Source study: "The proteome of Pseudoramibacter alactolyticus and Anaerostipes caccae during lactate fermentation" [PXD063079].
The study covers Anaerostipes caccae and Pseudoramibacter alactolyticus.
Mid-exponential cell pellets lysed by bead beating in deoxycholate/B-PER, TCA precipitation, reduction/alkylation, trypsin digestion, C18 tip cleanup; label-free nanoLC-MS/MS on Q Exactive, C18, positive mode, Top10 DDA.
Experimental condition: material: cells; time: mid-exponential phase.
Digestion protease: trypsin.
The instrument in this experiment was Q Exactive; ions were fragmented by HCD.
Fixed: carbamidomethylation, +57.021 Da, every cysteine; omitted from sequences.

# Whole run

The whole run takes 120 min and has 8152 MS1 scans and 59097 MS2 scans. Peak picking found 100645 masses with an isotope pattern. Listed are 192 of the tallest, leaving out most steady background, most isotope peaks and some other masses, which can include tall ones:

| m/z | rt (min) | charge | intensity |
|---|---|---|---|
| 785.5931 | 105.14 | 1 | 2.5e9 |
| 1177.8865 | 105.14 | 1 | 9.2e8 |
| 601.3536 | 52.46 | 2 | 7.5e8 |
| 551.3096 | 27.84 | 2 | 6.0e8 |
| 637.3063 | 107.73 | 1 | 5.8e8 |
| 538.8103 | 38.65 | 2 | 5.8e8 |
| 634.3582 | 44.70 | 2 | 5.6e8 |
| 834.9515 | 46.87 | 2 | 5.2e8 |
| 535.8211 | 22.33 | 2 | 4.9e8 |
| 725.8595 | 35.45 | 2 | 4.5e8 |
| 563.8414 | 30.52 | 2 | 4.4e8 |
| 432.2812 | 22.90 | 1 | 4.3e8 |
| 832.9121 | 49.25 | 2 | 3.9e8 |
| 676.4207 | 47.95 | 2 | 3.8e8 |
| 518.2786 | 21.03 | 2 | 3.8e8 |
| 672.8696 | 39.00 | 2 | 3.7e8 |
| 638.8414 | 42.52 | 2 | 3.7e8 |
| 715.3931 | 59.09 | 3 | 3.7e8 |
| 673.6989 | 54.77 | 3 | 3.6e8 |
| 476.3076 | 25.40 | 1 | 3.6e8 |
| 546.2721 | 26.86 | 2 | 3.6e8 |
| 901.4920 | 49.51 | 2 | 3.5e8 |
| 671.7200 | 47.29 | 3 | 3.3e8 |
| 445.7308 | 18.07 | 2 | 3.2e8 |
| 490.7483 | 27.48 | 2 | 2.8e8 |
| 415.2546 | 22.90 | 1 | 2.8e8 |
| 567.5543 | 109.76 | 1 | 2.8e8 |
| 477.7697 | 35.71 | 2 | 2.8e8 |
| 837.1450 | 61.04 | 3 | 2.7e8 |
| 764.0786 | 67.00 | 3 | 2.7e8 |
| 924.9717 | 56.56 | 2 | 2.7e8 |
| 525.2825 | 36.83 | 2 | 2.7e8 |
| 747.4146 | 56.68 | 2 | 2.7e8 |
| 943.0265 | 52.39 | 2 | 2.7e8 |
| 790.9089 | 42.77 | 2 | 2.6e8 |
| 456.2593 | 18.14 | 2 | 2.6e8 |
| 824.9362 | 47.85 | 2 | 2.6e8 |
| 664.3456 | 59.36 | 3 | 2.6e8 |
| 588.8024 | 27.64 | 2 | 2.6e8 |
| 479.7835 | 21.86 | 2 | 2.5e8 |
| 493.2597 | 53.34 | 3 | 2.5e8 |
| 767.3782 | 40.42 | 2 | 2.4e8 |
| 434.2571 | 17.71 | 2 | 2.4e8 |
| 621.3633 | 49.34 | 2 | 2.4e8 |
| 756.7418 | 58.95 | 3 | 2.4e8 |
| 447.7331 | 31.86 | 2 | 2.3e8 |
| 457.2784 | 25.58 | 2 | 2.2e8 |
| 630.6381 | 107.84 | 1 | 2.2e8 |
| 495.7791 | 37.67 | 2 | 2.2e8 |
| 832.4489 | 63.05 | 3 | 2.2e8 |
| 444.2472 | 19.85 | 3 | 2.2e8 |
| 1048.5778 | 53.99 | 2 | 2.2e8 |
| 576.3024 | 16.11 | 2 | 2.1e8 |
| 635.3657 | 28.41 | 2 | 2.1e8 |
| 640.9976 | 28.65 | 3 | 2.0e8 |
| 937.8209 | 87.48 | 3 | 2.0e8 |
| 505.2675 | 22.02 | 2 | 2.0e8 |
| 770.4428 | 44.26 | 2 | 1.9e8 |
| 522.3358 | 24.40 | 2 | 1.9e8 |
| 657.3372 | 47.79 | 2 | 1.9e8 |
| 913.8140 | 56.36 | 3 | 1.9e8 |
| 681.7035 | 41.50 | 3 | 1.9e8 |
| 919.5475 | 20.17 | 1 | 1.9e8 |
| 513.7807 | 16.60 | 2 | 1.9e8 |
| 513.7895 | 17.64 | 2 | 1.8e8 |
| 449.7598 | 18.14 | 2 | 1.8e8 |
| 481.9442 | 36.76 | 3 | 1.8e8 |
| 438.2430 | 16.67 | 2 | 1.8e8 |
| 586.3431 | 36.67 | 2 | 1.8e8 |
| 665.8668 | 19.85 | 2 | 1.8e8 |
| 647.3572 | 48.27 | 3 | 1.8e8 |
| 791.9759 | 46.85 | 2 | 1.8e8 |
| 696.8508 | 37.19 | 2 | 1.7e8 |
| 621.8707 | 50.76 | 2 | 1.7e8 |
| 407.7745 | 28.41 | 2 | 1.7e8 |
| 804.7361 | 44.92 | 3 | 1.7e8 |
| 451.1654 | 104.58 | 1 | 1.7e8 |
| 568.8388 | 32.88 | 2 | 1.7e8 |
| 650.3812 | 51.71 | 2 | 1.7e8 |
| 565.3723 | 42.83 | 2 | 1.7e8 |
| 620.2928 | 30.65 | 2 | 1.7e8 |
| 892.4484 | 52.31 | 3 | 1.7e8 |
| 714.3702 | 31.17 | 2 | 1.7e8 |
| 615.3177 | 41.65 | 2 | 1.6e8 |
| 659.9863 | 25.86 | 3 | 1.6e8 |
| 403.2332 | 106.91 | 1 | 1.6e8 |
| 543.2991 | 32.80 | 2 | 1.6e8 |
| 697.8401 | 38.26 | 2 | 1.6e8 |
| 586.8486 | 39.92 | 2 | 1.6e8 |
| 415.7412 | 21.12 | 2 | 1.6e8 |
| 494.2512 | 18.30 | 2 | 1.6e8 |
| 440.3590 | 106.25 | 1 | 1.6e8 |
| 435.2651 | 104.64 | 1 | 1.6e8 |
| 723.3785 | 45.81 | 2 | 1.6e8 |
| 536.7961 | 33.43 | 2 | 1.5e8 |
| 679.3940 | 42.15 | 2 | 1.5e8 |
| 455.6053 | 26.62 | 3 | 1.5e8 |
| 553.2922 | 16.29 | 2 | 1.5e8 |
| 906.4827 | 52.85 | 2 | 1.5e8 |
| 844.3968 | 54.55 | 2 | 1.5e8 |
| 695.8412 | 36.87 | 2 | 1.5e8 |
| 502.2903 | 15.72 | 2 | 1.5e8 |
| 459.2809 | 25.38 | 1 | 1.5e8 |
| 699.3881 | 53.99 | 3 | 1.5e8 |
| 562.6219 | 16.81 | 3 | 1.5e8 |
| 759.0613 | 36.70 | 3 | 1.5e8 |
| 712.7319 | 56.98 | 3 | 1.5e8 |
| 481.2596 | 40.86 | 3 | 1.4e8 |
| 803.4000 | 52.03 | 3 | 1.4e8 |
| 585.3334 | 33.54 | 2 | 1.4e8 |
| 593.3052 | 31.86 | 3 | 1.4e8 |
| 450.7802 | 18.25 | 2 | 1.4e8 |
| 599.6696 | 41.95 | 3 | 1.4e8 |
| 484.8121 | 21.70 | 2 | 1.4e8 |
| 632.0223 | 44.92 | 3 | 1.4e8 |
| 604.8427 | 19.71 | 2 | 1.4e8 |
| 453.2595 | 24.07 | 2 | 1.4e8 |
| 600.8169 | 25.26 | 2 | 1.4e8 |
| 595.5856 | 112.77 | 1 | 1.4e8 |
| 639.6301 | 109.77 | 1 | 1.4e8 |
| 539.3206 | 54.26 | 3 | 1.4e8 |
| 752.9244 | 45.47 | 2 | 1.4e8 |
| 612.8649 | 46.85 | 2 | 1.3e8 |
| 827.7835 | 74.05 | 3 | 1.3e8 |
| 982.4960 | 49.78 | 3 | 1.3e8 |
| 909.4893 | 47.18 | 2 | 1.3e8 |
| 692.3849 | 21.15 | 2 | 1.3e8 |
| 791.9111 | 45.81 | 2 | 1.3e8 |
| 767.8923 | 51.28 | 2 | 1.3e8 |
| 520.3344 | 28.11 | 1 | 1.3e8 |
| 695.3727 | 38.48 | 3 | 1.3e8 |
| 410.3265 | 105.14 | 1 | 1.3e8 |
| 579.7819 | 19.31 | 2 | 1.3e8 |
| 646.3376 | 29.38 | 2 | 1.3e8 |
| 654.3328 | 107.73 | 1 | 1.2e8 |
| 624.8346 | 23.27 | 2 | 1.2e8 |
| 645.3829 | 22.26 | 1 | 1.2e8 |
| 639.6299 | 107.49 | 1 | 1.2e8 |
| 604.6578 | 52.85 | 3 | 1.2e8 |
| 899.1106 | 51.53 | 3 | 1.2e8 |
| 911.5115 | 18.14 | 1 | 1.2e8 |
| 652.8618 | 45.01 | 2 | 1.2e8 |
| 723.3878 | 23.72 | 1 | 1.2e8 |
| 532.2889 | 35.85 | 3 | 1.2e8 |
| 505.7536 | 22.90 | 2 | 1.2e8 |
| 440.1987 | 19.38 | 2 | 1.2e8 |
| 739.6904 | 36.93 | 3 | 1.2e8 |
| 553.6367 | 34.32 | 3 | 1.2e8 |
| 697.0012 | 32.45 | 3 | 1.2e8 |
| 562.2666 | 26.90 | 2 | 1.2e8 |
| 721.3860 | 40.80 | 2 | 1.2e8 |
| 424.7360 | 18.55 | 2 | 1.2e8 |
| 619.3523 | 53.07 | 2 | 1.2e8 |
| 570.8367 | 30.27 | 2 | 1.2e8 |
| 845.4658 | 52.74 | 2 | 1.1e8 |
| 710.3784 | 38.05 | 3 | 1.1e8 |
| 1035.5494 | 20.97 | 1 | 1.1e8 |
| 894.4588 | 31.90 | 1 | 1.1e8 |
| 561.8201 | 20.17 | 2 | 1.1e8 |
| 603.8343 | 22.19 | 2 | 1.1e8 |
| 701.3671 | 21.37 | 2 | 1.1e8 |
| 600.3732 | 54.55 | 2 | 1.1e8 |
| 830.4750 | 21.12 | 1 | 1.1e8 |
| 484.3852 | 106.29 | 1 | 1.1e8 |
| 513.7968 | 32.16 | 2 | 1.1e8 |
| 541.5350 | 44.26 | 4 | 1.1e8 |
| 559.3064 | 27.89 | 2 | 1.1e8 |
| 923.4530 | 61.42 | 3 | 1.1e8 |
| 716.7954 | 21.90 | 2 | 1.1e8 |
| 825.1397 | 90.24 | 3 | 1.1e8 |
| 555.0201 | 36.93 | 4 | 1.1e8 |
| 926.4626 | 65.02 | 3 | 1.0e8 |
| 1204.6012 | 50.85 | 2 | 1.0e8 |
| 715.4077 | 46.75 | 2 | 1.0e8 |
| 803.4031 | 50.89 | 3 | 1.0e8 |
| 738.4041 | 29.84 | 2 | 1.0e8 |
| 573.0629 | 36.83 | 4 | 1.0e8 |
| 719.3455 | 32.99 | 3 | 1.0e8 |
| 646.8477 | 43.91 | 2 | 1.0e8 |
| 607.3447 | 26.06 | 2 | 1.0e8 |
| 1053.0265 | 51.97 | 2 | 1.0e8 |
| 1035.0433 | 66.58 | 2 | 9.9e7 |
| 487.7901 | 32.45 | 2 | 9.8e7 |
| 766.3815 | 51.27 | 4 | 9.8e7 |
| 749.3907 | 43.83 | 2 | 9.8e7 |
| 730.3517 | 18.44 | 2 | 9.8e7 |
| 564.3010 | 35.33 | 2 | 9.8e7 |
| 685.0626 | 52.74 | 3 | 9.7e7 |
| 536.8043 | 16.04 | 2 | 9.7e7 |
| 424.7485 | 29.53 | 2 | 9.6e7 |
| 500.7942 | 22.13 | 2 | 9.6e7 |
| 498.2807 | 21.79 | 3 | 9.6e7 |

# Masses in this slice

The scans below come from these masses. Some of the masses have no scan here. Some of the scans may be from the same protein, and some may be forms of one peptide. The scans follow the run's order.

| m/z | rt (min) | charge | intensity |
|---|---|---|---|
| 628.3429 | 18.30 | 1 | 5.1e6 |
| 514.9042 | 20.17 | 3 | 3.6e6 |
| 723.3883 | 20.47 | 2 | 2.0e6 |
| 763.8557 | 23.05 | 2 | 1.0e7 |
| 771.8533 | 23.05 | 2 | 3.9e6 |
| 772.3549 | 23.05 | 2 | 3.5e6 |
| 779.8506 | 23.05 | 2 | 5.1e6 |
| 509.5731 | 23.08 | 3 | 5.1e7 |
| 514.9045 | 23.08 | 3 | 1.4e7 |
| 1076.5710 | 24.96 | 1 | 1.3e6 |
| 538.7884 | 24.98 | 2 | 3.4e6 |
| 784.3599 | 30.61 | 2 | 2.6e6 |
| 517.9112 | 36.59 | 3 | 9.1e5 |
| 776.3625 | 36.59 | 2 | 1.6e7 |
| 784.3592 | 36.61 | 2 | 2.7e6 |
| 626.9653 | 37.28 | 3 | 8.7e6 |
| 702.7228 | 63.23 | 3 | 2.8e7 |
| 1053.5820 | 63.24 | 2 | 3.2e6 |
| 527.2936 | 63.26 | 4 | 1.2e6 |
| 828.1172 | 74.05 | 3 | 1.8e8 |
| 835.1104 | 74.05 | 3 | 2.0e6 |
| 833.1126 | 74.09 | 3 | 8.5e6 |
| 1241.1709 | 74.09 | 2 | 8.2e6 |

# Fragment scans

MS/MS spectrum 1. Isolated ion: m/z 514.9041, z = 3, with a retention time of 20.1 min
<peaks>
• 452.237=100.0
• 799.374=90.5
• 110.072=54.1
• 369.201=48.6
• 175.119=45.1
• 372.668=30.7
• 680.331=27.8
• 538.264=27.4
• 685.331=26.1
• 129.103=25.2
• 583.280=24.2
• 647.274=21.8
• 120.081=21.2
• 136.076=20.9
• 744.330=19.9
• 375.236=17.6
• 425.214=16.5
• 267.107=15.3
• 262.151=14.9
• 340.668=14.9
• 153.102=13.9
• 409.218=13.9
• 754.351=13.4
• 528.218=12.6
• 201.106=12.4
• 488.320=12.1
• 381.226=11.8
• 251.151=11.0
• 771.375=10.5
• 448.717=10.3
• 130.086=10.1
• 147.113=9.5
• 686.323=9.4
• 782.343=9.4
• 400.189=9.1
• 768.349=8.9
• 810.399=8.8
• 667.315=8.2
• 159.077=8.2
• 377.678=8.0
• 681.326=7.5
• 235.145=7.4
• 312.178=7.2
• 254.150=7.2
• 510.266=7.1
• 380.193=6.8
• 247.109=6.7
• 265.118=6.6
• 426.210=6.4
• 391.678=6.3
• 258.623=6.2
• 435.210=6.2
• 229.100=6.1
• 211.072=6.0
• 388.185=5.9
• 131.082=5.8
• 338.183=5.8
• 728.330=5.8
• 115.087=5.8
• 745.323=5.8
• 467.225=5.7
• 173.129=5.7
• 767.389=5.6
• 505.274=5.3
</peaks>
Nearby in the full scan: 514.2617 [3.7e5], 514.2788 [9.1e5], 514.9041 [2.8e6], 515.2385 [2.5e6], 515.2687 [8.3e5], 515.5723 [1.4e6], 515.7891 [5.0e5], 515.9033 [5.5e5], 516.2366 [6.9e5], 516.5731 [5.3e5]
Candidate: ASLHEFNPMM(ox)GHR
Estimated probability: 70%
Lower-ranked matches: ASLHEFNPM(ox)MGHR, 30%
The doubt is over which residue is modified.
What each peak is under the best match: [(110.07, "H immonium"), (120.08, "F immonium"), (131.08, "a2"), (159.08, "b2"), (175.12, "y1"), (201.11, "int(PM-CO)"), (229.10, "int(PM)"), (251.15, "int(LH)"), (254.15, "b3-H2O"), (258.62, "y4 2+"), (267.11, "int(HE)"), (312.18, "y2"), (338.18, "int(SLH)"), (340.67, "y6-CH4SO 2+"), (369.20, "y3"), (372.67, "y6 2+"), (380.19, "int(LHE)"), (381.23, "a4"), (391.68, "b7-NH3 2+"), (400.19, "b7 2+"), (409.22, "b4"), (448.72, "b8 2+"), (452.24, "y4-CH4SO"), (467.23, "int(SLHE)"), (510.27, "a5"), (528.22, "int(HEFN)"), (538.26, "b5"), (583.28, "y5-CH4SO"), (647.27, "y5"), (667.32, "b6-H2O"), (680.33, "y6-CH4SO"), (685.33, "b6"), (744.33, "y6"), (771.38, "a7"), (782.34, "b7-NH3"), (799.37, "b7")]

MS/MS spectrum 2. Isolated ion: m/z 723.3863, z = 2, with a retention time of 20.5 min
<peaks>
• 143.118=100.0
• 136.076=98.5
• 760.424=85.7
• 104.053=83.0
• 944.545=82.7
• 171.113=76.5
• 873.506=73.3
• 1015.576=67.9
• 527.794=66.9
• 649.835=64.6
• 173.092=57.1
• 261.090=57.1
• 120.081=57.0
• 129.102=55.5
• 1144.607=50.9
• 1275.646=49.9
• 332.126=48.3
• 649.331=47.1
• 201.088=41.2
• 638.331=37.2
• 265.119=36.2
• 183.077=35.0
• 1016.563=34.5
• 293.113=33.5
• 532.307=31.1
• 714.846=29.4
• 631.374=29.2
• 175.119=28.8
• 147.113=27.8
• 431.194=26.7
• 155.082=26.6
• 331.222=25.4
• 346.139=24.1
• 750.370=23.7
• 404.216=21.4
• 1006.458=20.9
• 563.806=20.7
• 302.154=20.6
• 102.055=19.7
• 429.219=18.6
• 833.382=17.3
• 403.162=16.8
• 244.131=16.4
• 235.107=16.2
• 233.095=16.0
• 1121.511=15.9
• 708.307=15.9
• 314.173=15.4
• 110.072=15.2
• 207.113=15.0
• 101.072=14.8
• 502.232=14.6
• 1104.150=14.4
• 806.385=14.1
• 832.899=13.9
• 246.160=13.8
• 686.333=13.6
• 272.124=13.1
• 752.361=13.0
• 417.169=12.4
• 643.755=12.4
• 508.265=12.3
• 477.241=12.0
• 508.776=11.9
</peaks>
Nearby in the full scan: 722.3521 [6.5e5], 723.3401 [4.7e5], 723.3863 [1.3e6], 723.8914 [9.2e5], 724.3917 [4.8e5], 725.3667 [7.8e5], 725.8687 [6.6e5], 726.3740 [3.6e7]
Candidate: AVMEAAIEVKQEK
Estimated probability: 99%
What each peak is: [(101.07, "Q immonium"), (102.06, "E immonium"), (104.05, "M immonium"), (129.10, "y1-H2O"), (143.12, "a2"), (147.11, "y1"), (171.11, "b2"), (173.09, "int(EA-CO)"), (183.08, "int(EA-H2O)"), (201.09, "int(EA)"), (233.10, "int(ME-CO)"), (261.09, "int(ME)"), (272.12, "int(EAA)"), (302.15, "b3"), (332.13, "int(MEA)"), (403.16, "int(MEAA)"), (404.22, "y3"), (431.19, "b4"), (502.23, "b5"), (532.31, "y4"), (563.81, "y10-H2O 2+"), (631.37, "y5"), (638.33, "y11 2+"), (760.42, "y6"), (873.51, "y7"), (944.55, "y8"), (1015.58, "y9"), (1144.61, "y10"), (1275.65, "y11")]

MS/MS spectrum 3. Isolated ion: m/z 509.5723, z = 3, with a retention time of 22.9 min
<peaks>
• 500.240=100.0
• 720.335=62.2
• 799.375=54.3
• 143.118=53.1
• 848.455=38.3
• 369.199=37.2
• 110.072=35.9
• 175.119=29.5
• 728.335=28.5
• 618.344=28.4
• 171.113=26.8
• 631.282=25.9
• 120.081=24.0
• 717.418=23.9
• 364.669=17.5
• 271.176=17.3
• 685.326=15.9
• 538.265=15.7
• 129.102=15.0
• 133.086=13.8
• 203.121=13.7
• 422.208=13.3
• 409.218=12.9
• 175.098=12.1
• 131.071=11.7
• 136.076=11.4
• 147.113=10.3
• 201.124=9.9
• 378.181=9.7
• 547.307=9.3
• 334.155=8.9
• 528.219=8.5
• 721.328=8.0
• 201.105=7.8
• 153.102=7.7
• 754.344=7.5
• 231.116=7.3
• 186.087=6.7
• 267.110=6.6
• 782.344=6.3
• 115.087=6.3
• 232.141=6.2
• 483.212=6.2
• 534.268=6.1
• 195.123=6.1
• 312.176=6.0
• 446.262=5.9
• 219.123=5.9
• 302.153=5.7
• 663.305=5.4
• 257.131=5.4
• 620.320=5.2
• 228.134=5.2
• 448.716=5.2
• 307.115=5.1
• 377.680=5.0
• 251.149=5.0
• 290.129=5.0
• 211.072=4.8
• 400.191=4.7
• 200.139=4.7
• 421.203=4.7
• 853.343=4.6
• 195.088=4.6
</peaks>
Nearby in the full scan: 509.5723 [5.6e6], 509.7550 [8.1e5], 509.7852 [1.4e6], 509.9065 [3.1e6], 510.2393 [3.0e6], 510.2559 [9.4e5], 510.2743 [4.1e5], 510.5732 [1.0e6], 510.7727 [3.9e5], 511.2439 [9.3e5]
Candidate: ASLHEFNPMMGHR
Estimated probability: 99%
What each peak is: [(110.07, "H immonium"), (120.08, "F immonium"), (175.12, "y1"), (195.09, "int(GH)"), (201.12, "int(SL)"), (251.15, "int(LH)"), (267.11, "int(HE)"), (312.18, "y2"), (364.67, "y6 2+"), (369.20, "y3"), (400.19, "b7 2+"), (409.22, "b4"), (448.72, "b8 2+"), (483.21, "y4-NH3"), (500.24, "y4"), (528.22, "int(HEFN)"), (538.27, "b5"), (631.28, "y5"), (685.33, "b6"), (728.34, "y6"), (782.34, "b7-NH3"), (799.38, "b7")]

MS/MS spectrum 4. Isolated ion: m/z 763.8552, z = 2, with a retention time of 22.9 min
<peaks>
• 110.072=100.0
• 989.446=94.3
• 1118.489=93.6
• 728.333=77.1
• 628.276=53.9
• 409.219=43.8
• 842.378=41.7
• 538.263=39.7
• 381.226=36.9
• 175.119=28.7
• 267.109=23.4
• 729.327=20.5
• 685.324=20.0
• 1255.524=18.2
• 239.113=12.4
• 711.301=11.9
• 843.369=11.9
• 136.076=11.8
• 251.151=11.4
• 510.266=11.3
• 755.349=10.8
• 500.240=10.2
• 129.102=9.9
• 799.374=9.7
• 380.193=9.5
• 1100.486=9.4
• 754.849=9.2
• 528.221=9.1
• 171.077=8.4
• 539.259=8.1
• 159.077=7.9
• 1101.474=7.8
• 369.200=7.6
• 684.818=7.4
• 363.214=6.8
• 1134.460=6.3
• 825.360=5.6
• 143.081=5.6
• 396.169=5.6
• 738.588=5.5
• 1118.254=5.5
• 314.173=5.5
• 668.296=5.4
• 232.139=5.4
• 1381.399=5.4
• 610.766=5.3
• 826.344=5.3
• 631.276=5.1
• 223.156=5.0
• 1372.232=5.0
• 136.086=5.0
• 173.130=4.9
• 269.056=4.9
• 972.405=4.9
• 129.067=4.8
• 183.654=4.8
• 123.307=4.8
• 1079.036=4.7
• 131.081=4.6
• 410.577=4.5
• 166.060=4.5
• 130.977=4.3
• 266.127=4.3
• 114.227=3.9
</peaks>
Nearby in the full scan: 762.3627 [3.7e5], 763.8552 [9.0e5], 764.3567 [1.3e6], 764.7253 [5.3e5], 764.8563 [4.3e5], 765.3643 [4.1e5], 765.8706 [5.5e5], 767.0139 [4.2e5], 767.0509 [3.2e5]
The same neutral mass as scan 3, at another charge and at about the same time. Shared peaks include scan 3's b5, b6, b7, y1, y3, y4, y5 and y6.
Candidate: ASLHEFNPMMGHR
Estimated probability: 99%
What each peak is: [(110.07, "H immonium"), (131.08, "a2"), (159.08, "b2"), (175.12, "y1"), (223.16, "int(LH-CO)"), (239.11, "int(HE-CO)"), (251.15, "int(LH)"), (267.11, "int(HE)"), (369.20, "y3"), (380.19, "int(LHE)"), (381.23, "a4"), (409.22, "b4"), (500.24, "y4"), (510.27, "a5"), (528.22, "int(HEFN)"), (538.26, "b5"), (628.28, "y10 2+"), (631.28, "y5"), (684.82, "y11 2+"), (685.32, "b6"), (711.30, "y6-NH3"), (728.33, "y6"), (754.85, "parent-H2O 2+"), (755.35, "parent-H2O 2+ M+1"), (799.37, "b7"), (842.38, "y7"), (989.45, "y8"), (1100.49, "y9-H2O"), (1118.49, "y9")]

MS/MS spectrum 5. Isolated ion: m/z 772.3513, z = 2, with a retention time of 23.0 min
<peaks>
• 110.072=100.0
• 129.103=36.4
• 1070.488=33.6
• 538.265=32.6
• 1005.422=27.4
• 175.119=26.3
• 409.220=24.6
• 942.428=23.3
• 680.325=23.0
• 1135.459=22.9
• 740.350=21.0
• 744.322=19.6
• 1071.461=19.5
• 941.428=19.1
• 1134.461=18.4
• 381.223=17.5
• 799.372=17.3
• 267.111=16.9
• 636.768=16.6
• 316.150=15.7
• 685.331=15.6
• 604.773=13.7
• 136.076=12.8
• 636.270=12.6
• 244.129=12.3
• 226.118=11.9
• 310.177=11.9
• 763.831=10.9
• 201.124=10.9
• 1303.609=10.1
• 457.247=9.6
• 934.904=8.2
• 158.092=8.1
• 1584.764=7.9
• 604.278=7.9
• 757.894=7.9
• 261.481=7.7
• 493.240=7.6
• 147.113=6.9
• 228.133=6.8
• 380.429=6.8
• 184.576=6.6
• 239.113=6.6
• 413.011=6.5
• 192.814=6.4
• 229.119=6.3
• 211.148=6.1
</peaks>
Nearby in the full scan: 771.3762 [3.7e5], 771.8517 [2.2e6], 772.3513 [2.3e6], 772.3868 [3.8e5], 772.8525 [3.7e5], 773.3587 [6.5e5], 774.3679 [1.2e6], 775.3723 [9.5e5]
Candidate: ASLHEFNPMM(ox)GHR as its M+1 isotope
Estimated probability: 45%
Lower-ranked matches: ASLHEFNPM(ox)MGHR as its M+1 isotope, 45%; ASLHEFNPMMGH(ox)R as its M+1 isotope, 5%
The doubt is over which residue is modified.
What each peak is under the best match: [(110.07, "H immonium"), (158.09, "y1-NH3"), (175.12, "y1"), (381.22, "a4"), (409.22, "b4"), (538.27, "b5"), (604.28, "y10-CH4SO 2+"), (636.27, "y10 2+"), (636.77, "y10 2+ M+1"), (680.33, "y6-CH4SO"), (685.33, "b6"), (744.32, "y6"), (799.37, "b7"), (1005.42, "y8"), (1070.49, "y9-CH4SO"), (1134.46, "y9"), (1135.46, "y9 M+1")]

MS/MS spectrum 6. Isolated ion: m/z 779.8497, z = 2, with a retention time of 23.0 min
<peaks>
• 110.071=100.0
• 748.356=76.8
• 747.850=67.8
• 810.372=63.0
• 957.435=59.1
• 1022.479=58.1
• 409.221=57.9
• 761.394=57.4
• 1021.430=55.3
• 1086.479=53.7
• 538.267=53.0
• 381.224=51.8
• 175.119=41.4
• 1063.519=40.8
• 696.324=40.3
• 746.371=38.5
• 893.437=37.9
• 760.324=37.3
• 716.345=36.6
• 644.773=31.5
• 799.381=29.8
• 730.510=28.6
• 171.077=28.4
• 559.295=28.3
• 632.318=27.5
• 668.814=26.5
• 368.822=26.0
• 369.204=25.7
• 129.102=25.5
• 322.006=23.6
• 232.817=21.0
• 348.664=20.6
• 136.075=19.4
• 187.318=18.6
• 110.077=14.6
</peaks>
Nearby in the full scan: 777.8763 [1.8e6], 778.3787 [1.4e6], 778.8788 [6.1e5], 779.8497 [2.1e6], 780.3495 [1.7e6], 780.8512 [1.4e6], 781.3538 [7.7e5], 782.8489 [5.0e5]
Compared with scan 4, the neutral mass is about 31.99 Da heavier. Recurring here: that scan's b4, b5, b7, y1 and y3. Moved by the same mass: that scan's y6 to 760.32, y8 to 1021.43.
Candidate: ASLHEFNPM(ox)M(ox)GHR
Estimated probability: 90%
What each peak is: [(110.07, "H immonium"), (175.12, "y1"), (369.20, "y3"), (381.22, "a4"), (409.22, "b4"), (538.27, "b5"), (696.32, "y6-CH4SO"), (747.85, "parent-CH4SO 2+"), (748.36, "parent-CH4SO 2+ M+1"), (760.32, "y6"), (799.38, "b7"), (810.37, "y7-CH4SO"), (957.44, "y8-CH4SO"), (1021.43, "y8"), (1086.48, "y9-CH4SO")]

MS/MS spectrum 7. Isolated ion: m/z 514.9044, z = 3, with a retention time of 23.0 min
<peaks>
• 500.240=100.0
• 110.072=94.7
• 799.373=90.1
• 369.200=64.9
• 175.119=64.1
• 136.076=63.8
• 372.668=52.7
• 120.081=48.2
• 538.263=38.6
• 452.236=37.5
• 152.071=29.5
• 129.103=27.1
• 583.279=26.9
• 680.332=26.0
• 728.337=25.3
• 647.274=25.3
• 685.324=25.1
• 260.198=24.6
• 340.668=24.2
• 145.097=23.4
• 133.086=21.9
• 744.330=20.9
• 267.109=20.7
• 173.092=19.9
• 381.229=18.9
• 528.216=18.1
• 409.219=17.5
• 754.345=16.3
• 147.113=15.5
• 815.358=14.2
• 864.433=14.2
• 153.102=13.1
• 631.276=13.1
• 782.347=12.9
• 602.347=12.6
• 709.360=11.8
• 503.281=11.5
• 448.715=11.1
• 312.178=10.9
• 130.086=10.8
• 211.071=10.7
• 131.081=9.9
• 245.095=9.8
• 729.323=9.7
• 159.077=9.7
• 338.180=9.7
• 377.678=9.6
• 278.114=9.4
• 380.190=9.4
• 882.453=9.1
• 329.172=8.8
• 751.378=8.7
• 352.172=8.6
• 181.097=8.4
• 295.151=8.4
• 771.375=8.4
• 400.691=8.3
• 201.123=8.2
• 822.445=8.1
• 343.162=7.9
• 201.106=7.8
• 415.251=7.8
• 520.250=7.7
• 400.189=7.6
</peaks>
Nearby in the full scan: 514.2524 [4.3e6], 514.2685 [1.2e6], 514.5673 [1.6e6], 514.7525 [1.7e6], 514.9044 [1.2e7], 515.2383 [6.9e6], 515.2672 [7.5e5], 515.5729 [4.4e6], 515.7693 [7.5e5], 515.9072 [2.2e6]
Relative to scan 6, the neutral mass is about 15.99 Da lighter. Shared peaks include that scan's b4, b5, b7, y1 and y3. Moved by the same mass: that scan's y6 to 744.33.
Candidate: ASLHEFNPM(ox)MGHR
Estimated probability: 95%
What each peak is: [(110.07, "H immonium"), (120.08, "F immonium"), (131.08, "a2"), (159.08, "b2"), (175.12, "y1"), (201.12, "int(SL)"), (245.10, "int(PM(ox))"), (267.11, "int(HE)"), (295.15, "y2-NH3"), (312.18, "y2"), (338.18, "int(SLH)"), (340.67, "y6-CH4SO 2+"), (352.17, "y3-NH3"), (369.20, "y3"), (372.67, "y6 2+"), (380.19, "int(LHE)"), (400.19, "b7 2+"), (409.22, "b4"), (448.72, "b8 2+"), (500.24, "y4"), (520.25, "b5-H2O"), (538.26, "b5"), (583.28, "y5-CH4SO"), (647.27, "y5"), (680.33, "y6-CH4SO"), (685.32, "b6"), (744.33, "y6"), (771.38, "a7"), (782.35, "b7-NH3"), (799.37, "b7")]

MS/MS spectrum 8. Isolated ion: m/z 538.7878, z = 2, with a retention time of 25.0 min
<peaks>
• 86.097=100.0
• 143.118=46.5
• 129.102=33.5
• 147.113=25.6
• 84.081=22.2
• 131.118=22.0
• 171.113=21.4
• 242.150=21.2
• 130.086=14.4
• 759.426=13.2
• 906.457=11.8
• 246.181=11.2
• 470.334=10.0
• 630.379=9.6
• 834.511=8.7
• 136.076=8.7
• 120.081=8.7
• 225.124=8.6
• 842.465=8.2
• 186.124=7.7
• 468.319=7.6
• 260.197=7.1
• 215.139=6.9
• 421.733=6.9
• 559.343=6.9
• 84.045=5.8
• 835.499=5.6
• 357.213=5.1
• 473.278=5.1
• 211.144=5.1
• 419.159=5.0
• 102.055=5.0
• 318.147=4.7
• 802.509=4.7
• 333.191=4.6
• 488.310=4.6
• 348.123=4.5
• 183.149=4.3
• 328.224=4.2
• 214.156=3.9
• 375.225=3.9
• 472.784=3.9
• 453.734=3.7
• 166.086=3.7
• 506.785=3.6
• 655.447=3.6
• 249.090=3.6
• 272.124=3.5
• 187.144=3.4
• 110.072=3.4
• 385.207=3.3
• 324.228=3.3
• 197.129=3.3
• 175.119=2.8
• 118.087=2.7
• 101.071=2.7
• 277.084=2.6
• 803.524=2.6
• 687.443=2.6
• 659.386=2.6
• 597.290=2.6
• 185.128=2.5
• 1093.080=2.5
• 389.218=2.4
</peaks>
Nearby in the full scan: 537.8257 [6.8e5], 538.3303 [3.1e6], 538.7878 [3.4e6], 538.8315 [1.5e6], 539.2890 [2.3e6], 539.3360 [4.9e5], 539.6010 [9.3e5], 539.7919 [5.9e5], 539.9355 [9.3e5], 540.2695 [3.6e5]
Against scan 2, the neutral mass is about 369.20 Da lighter. Recurring here: scan 2's b2 and y1. Moved by the same mass, divided by the ion's charge: scan 2's y11 to 906.46 (y8 here), y11 2+ to 453.73 (y8 2+ here).
Candidate: AVM(ox)EAAIEVK
Estimated probability: 99%
What each peak is: [(84.05, "E-H2O immonium"), (84.08, "K-NH3 immonium"), (86.10, "L/I immonium"), (102.06, "E immonium"), (129.10, "y1-H2O"), (130.09, "y1-NH3"), (143.12, "a2"), (147.11, "y1"), (171.11, "b2"), (185.13, "int(AI)"), (246.18, "y2"), (249.09, "int(M(ox)E-CO)"), (272.12, "int(EAA)"), (277.08, "int(M(ox)E)"), (318.15, "b3"), (348.12, "int(M(ox)EA)"), (357.21, "y3-H2O"), (375.23, "y3"), (385.21, "int(EAAI)"), (419.16, "int(M(ox)EAA)"), (421.73, "y8-CH4SO 2+"), (453.73, "y8 2+"), (488.31, "y4"), (506.79, "parent-CH4SO 2+"), (559.34, "y5"), (630.38, "y6"), (759.43, "y7"), (842.47, "y8-CH4SO"), (906.46, "y8")]

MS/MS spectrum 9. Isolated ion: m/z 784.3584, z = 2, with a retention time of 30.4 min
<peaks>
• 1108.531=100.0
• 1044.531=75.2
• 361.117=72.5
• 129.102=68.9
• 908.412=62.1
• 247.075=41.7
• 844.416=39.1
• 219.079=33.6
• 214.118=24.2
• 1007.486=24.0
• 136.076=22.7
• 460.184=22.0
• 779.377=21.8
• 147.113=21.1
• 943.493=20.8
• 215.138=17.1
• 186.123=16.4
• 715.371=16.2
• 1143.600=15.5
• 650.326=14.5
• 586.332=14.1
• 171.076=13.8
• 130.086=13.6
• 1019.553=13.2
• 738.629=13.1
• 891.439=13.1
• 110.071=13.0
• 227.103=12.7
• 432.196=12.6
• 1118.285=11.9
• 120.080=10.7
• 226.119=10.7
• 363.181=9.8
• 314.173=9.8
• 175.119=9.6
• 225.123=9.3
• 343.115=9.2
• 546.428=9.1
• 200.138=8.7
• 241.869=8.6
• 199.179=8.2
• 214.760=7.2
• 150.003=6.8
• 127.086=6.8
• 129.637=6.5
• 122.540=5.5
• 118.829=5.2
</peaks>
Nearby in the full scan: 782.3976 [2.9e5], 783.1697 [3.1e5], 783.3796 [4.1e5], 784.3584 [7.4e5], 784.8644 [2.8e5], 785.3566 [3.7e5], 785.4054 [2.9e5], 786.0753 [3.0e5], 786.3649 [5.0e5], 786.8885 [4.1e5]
Candidate: DMNVTVEEINM(ox)TR
Estimated probability: 99%
What each peak is: [(175.12, "y1"), (186.12, "int(NV-CO)"), (214.12, "int(NV)"), (219.08, "a2"), (247.08, "b2"), (361.12, "b3"), (460.18, "b4"), (586.33, "y5-CH4SO"), (650.33, "y5"), (715.37, "y6-CH4SO"), (779.38, "y6"), (844.42, "y7-CH4SO"), (908.41, "y7"), (1007.49, "y8"), (1044.53, "y9-CH4SO"), (1108.53, "y9"), (1143.60, "y10-CH4SO")]

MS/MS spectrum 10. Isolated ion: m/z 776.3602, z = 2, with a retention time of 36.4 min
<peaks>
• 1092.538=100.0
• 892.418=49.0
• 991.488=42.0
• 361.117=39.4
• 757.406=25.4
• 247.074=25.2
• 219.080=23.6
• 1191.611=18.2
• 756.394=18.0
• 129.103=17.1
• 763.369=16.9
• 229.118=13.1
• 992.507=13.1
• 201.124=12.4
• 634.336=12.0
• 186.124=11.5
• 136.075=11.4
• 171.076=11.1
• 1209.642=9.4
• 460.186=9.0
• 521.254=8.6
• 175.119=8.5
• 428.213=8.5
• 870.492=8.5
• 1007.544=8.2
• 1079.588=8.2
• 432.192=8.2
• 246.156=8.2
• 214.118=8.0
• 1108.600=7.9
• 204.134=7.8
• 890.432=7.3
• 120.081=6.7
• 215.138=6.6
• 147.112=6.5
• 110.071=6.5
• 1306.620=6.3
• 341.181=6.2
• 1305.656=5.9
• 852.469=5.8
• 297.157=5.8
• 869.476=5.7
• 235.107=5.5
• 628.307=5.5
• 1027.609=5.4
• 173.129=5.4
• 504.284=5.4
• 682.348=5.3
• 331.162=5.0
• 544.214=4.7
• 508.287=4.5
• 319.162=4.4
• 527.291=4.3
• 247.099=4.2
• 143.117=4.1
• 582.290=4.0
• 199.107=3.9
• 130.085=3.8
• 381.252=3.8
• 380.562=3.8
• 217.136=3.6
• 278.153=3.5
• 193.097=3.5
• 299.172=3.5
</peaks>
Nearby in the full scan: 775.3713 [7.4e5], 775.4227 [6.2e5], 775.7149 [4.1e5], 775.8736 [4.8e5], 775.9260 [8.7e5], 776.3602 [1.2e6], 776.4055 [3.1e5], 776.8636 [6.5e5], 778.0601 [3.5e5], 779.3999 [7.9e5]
Relative to scan 9, the neutral mass is about 16.00 Da lighter. The peaks in common include that scan's b2, b3, b4 and y1. Moved by the same mass: scan 9's y5 to 634.34, y6 to 763.37, y7 to 892.42, y8 to 991.49, y9 to 1092.54.
Candidate: DMNVTVEEINMTR
Estimated probability: 99%
What each peak is: [(173.13, "int(VT-CO)"), (175.12, "y1"), (186.12, "int(NV-CO)"), (201.12, "int(VT)"), (214.12, "int(NV)"), (219.08, "a2"), (229.12, "int(VE)"), (247.07, "b2"), (361.12, "b3"), (432.19, "a4"), (460.19, "b4"), (521.25, "y4"), (544.21, "b5-NH3"), (634.34, "y5"), (763.37, "y6"), (892.42, "y7"), (991.49, "y8"), (1092.54, "y9"), (1191.61, "y10"), (1305.66, "y11")]

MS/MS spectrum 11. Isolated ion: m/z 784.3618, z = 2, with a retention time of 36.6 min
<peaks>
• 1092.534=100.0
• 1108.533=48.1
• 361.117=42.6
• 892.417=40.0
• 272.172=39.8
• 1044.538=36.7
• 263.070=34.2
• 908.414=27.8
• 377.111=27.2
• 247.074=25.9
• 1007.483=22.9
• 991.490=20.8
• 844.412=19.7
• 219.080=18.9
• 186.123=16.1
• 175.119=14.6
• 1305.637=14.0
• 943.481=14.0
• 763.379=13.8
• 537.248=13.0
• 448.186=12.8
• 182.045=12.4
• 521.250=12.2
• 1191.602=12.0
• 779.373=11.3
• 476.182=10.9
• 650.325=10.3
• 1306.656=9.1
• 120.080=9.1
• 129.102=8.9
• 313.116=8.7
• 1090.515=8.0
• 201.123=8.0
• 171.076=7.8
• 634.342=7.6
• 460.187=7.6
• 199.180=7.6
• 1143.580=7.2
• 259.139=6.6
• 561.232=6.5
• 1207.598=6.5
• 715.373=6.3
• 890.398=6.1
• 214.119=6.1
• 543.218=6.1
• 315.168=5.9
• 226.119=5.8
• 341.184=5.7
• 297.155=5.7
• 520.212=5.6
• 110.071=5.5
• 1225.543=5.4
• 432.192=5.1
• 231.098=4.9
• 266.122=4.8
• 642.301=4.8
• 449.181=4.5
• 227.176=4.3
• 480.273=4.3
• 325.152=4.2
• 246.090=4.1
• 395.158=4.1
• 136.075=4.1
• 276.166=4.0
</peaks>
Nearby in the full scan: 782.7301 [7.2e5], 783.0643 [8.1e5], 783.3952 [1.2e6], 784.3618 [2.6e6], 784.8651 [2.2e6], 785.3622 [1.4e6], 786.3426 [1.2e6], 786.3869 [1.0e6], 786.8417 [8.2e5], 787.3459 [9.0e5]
The same precursor as scan 9, but 6 min later. Shared peaks include that scan's b3, b4, y1, y5, y6, y7, y8 and y9.
Candidate: DMNVTVEEINM(ox)TR
Estimated probability: 99%
What each peak is: [(175.12, "y1"), (219.08, "a2"), (247.07, "b2"), (259.14, "y2-NH3"), (276.17, "y2"), (297.16, "int(NVT-H2O)"), (315.17, "int(NVT)"), (361.12, "b3"), (432.19, "a4"), (460.19, "b4"), (537.25, "y4"), (543.22, "b5-H2O"), (561.23, "b5"), (650.33, "y5"), (715.37, "y6-CH4SO"), (779.37, "y6"), (844.41, "y7-CH4SO"), (890.40, "y7-H2O"), (908.41, "y7"), (943.48, "y8-CH4SO"), (1007.48, "y8"), (1044.54, "y9-CH4SO"), (1090.52, "y9-H2O"), (1108.53, "y9"), (1207.60, "y10")]

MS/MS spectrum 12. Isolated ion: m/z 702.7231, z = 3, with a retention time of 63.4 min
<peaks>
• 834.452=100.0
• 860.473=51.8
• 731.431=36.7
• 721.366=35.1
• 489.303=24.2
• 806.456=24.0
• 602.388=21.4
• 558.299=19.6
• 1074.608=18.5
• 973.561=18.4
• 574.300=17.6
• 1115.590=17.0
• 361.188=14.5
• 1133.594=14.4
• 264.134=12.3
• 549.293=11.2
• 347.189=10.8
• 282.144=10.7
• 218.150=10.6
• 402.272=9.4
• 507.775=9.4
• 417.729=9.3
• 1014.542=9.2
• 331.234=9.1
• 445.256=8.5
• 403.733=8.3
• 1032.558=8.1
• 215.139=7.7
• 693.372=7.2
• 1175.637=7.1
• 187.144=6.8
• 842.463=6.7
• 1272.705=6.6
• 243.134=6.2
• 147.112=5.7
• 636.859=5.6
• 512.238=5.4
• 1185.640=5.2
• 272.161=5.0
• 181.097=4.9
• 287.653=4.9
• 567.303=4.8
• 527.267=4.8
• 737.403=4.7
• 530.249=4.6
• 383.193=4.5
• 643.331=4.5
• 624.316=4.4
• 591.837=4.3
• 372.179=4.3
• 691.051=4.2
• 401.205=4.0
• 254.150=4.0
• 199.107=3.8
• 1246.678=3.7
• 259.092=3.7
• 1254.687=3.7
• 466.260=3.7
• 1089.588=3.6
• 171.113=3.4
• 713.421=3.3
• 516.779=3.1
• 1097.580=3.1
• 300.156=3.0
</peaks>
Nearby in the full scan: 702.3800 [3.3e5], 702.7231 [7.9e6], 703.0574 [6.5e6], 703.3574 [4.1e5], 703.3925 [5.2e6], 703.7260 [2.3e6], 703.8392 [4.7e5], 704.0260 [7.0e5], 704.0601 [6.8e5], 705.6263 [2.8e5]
Candidate: PPLHEFLPTTLEEISALAK
Estimated probability: 99%
What each peak is: [(147.11, "y1"), (171.11, "int(PT-CO)"), (181.10, "int(PT-H2O)"), (187.14, "int(TL-CO)"), (199.11, "int(PT)"), (215.14, "int(TL)"), (218.15, "y2"), (243.13, "int(LE)"), (254.15, "int(ISA-H2O)"), (259.09, "int(EE)"), (272.16, "int(ISA)"), (282.14, "int(PTT-H2O)"), (287.65, "b5 2+"), (300.16, "int(PTT)"), (331.23, "y3"), (361.19, "b6 2+"), (372.18, "int(LEE)"), (401.21, "int(EISA)"), (402.27, "y4"), (417.73, "b7 2+"), (445.26, "b4"), (466.26, "b8 2+"), (489.30, "y5"), (507.78, "b9-H2O 2+"), (516.78, "b9 2+"), (558.30, "b10-H2O 2+"), (567.30, "b10 2+"), (574.30, "b5"), (602.39, "y6"), (624.32, "int(PLHEF)"), (636.86, "y12 2+"), (693.37, "a6"), (713.42, "y7-H2O"), (721.37, "b6"), (731.43, "y7"), (737.40, "int(PLHEFL)"), (806.46, "a7"), (834.45, "b7"), (842.46, "y8-H2O"), (860.47, "y8"), (973.56, "y9"), (1014.54, "b9-H2O"), (1032.56, "b9"), (1074.61, "y10"), (1115.59, "b10-H2O"), (1133.59, "b10"), (1246.68, "b11"), (1254.69, "y12-H2O"), (1272.71, "y12")]

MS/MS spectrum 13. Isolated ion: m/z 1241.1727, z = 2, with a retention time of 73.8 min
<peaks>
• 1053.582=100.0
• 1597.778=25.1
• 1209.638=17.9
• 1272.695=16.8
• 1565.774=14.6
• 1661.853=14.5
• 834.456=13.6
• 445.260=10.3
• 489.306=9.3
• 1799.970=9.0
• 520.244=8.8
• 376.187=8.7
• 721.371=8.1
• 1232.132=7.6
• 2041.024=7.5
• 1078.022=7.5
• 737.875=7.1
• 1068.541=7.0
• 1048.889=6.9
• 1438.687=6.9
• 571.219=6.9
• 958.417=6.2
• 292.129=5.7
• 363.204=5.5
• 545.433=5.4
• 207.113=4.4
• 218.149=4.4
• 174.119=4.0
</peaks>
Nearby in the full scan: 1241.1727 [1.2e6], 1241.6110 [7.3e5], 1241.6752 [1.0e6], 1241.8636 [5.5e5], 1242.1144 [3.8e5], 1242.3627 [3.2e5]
Relative to scan 12, this peptide measures about 375.18 Da heavier. The peaks in common include that scan's y2, y5 and y12. Shifted by that mass: that scan's b7 to 1209.64 (b10 here).
Candidate: FLDPPLHEFLPTTLEEISALAK
Estimated probability: 60%
Lower-ranked matches: another sequence or form, 40%
What each peak is: [(218.15, "y2"), (376.19, "b3"), (445.26, "int(PPLH)"), (489.31, "y5"), (721.37, "int(PPLHEF)"), (1053.58, "y19 2+"), (1209.64, "b10"), (1272.70, "y12")]

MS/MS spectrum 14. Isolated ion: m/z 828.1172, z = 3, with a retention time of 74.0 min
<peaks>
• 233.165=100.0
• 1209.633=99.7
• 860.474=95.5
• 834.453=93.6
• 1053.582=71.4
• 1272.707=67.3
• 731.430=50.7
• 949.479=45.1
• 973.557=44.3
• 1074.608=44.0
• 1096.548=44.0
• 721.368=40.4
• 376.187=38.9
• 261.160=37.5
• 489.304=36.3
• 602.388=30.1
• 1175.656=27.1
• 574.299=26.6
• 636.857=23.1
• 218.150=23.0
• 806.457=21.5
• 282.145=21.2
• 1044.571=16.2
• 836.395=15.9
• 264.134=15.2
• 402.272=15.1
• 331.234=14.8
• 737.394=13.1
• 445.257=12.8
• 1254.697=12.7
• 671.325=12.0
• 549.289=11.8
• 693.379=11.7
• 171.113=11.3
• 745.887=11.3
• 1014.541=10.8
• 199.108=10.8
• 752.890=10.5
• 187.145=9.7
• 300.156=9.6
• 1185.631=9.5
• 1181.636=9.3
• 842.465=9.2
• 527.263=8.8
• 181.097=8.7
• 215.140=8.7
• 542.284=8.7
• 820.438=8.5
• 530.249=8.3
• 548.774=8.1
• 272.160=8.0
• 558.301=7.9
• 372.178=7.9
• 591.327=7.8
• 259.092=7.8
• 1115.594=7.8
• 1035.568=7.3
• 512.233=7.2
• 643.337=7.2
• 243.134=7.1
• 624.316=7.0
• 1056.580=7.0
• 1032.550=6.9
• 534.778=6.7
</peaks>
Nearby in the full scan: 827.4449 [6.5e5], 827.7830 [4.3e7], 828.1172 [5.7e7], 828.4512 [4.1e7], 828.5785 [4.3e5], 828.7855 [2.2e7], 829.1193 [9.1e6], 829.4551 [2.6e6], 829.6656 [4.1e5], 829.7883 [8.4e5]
Candidate: FLDPPLHEFLPTTLEEISALAK as its M+1 isotope
Estimated probability: 99%
What each peak is: [(171.11, "int(PT-CO)"), (181.10, "int(PT-H2O)"), (187.15, "int(TL-CO)"), (199.11, "int(PT)"), (215.14, "int(TL)"), (218.15, "y2"), (233.17, "a2"), (243.13, "int(LE)"), (259.09, "int(EE)"), (261.16, "b2"), (272.16, "int(ISA)"), (282.15, "int(PTT-H2O)"), (300.16, "int(PTT)"), (331.23, "y3"), (372.18, "int(LEE)"), (376.19, "b3"), (402.27, "y4"), (445.26, "int(PPLH)"), (489.30, "y5"), (527.26, "int(LHEF)"), (542.28, "int(PTTLE)"), (548.77, "b9 2+"), (574.30, "int(PPLHE)"), (602.39, "y6"), (624.32, "int(PLHEF)"), (636.86, "y12 2+"), (671.33, "int(PTTLEE)"), (721.37, "int(PPLHEF)"), (731.43, "y7"), (737.39, "int(PLHEFL)"), (745.89, "b13-H2O 2+"), (820.44, "b7"), (842.47, "y8-H2O"), (860.47, "y8"), (949.48, "b8"), (973.56, "y9"), (1044.57, "y19-H2O 2+"), (1053.58, "y19 2+"), (1074.61, "y10"), (1096.55, "b9"), (1175.66, "y11"), (1181.64, "a10"), (1209.63, "b10"), (1254.70, "y12-H2O"), (1272.71, "y12")]

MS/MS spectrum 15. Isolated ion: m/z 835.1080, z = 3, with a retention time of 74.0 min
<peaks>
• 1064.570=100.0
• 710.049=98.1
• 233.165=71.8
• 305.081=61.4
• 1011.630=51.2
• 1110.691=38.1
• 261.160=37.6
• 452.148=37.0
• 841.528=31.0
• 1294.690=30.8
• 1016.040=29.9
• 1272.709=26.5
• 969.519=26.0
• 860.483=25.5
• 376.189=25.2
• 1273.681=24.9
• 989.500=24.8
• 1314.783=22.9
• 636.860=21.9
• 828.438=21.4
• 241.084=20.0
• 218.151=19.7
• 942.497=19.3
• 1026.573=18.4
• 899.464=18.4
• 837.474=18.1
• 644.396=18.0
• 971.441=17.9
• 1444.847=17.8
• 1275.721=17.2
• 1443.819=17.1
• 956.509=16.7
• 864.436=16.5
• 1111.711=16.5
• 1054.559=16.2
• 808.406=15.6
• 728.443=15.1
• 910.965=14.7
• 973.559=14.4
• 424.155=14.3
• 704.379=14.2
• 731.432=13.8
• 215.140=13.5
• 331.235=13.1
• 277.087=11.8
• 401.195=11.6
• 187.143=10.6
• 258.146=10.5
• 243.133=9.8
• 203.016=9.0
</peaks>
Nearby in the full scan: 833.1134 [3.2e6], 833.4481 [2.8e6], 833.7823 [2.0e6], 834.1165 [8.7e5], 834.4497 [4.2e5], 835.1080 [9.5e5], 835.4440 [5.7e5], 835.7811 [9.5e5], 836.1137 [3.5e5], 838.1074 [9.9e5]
Relative to scan 12, the neutral mass is about 397.15 Da heavier. Recurring here: that scan's y2, y3, y7, y8, y9, y12 and y12 2+.
Candidate: FLDPPLHEFLPTTLEEISALAK with a sodium ion in place of a proton (+21.982 Da) (unlocalised)
Estimated probability: 90%
What each peak is: [(218.15, "y2"), (233.17, "a2"), (261.16, "b2"), (331.24, "y3"), (376.19, "b3"), (636.86, "y12 2+"), (710.05, "y19 3+"), (731.43, "y7"), (860.48, "y8"), (910.97, "y16 2+"), (973.56, "y9"), (1016.04, "y18 2+"), (1064.57, "y19 2+"), (1272.71, "y12")]

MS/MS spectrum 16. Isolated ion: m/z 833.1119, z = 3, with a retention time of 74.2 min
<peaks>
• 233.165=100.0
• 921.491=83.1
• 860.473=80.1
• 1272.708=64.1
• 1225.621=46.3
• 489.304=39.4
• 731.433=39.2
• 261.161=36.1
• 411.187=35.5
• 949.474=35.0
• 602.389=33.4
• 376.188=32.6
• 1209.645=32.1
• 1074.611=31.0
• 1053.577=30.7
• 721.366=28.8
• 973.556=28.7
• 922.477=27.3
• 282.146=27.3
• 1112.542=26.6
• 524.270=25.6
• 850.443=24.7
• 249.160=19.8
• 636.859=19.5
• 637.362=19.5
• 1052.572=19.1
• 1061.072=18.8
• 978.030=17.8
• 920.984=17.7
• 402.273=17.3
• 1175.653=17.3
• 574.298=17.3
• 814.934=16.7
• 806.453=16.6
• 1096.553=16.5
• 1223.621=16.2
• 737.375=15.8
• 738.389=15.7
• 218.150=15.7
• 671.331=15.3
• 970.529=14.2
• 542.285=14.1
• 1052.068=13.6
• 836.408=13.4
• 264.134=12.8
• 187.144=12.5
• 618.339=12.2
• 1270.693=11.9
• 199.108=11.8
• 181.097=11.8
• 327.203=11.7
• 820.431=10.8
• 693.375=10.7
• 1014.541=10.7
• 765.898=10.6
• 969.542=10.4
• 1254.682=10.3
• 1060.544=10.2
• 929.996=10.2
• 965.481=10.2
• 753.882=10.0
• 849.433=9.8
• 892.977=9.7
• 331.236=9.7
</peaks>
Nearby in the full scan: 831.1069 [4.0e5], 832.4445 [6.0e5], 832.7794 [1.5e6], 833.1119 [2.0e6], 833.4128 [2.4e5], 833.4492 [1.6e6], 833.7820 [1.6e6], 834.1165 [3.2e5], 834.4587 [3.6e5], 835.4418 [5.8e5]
Candidate: FLDPPLH(ox)EFLPTTLEEISALAK
Estimated probability: 25%
Lower-ranked matches: FLDPP(ox)LHEFLPTTLEEISALAK, 20%; FLDP(ox)PLHEFLPTTLEEISALAK, 20%; another sequence or form, 35%
The doubt is over which residue is modified.
What each peak is under the best match: [(181.10, "int(PT-H2O)"), (199.11, "int(PT)"), (218.15, "y2"), (233.17, "a2"), (261.16, "b2"), (331.24, "y3"), (376.19, "b3"), (402.27, "y4"), (489.30, "y5"), (542.29, "int(PTTLE)"), (602.39, "y6"), (636.86, "y12 2+"), (637.36, "y12 2+ M+1"), (731.43, "y7"), (753.88, "b13-H2O 2+"), (860.47, "y8"), (965.48, "b8"), (973.56, "y9"), (1052.57, "y19-H2O 2+"), (1074.61, "y10"), (1112.54, "b9"), (1175.65, "y11"), (1225.62, "b10"), (1272.71, "y12")]

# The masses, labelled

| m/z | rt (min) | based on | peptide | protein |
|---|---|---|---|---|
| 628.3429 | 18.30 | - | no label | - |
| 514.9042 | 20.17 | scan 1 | ASLHEFNPMM(ox)GHR (site uncertain) | ppdK |
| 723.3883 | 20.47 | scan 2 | AVMEAAIEVKQEK | ppdK |
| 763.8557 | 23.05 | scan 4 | ASLHEFNPMMGHR | ppdK |
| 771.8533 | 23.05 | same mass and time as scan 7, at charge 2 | ASLHEFNPM(ox)MGHR | ppdK |
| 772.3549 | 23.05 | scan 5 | ASLHEFNPMM(ox)GHR as its M+1 isotope (site uncertain) | ppdK |
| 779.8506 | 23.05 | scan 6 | ASLHEFNPM(ox)M(ox)GHR | ppdK |
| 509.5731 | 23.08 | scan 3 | ASLHEFNPMMGHR | ppdK |
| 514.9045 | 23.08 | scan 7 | ASLHEFNPM(ox)MGHR | ppdK |
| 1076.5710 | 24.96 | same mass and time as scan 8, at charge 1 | AVM(ox)EAAIEVK | ppdK |
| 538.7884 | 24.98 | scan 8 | AVM(ox)EAAIEVK | ppdK |
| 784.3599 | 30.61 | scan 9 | DMNVTVEEINM(ox)TR | ppdK |
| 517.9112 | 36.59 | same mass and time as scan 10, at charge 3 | DMNVTVEEINMTR | ppdK |
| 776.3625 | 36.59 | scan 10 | DMNVTVEEINMTR | ppdK |
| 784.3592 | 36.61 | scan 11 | DMNVTVEEINM(ox)TR | ppdK |
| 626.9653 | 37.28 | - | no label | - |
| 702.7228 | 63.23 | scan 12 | PPLHEFLPTTLEEISALAK | ppdK |
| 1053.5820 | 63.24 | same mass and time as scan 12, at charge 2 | PPLHEFLPTTLEEISALAK | ppdK |
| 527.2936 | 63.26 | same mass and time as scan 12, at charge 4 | PPLHEFLPTTLEEISALAK | ppdK |
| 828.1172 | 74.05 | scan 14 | FLDPPLHEFLPTTLEEISALAK as its M+1 isotope | ppdK |
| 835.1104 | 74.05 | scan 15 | FLDPPLHEFLPTTLEEISALAK with a sodium ion in place of a proton (+21.982 Da) (unlocalised) | ppdK |
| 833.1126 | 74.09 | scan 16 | FLDPPLH(ox)EFLPTTLEEISALAK (only a guess) | ppdK, if the peptide is right |
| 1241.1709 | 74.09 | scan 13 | FLDPPLHEFLPTTLEEISALAK (uncertain) | ppdK, if the peptide is right |

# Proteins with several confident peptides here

- Scans 1, 2, 3, 4, 5, 6, 7, 8, 9, 10, 11, 12, 14 and 15: 6 peptides of Pyruvate, phosphate dikinase (ppdK, B0MAG9, Anaerostipes caccae). These scans cover residues 618-665 and 683-695 of its 874 residues. Scans 13 and 16 may belong here too.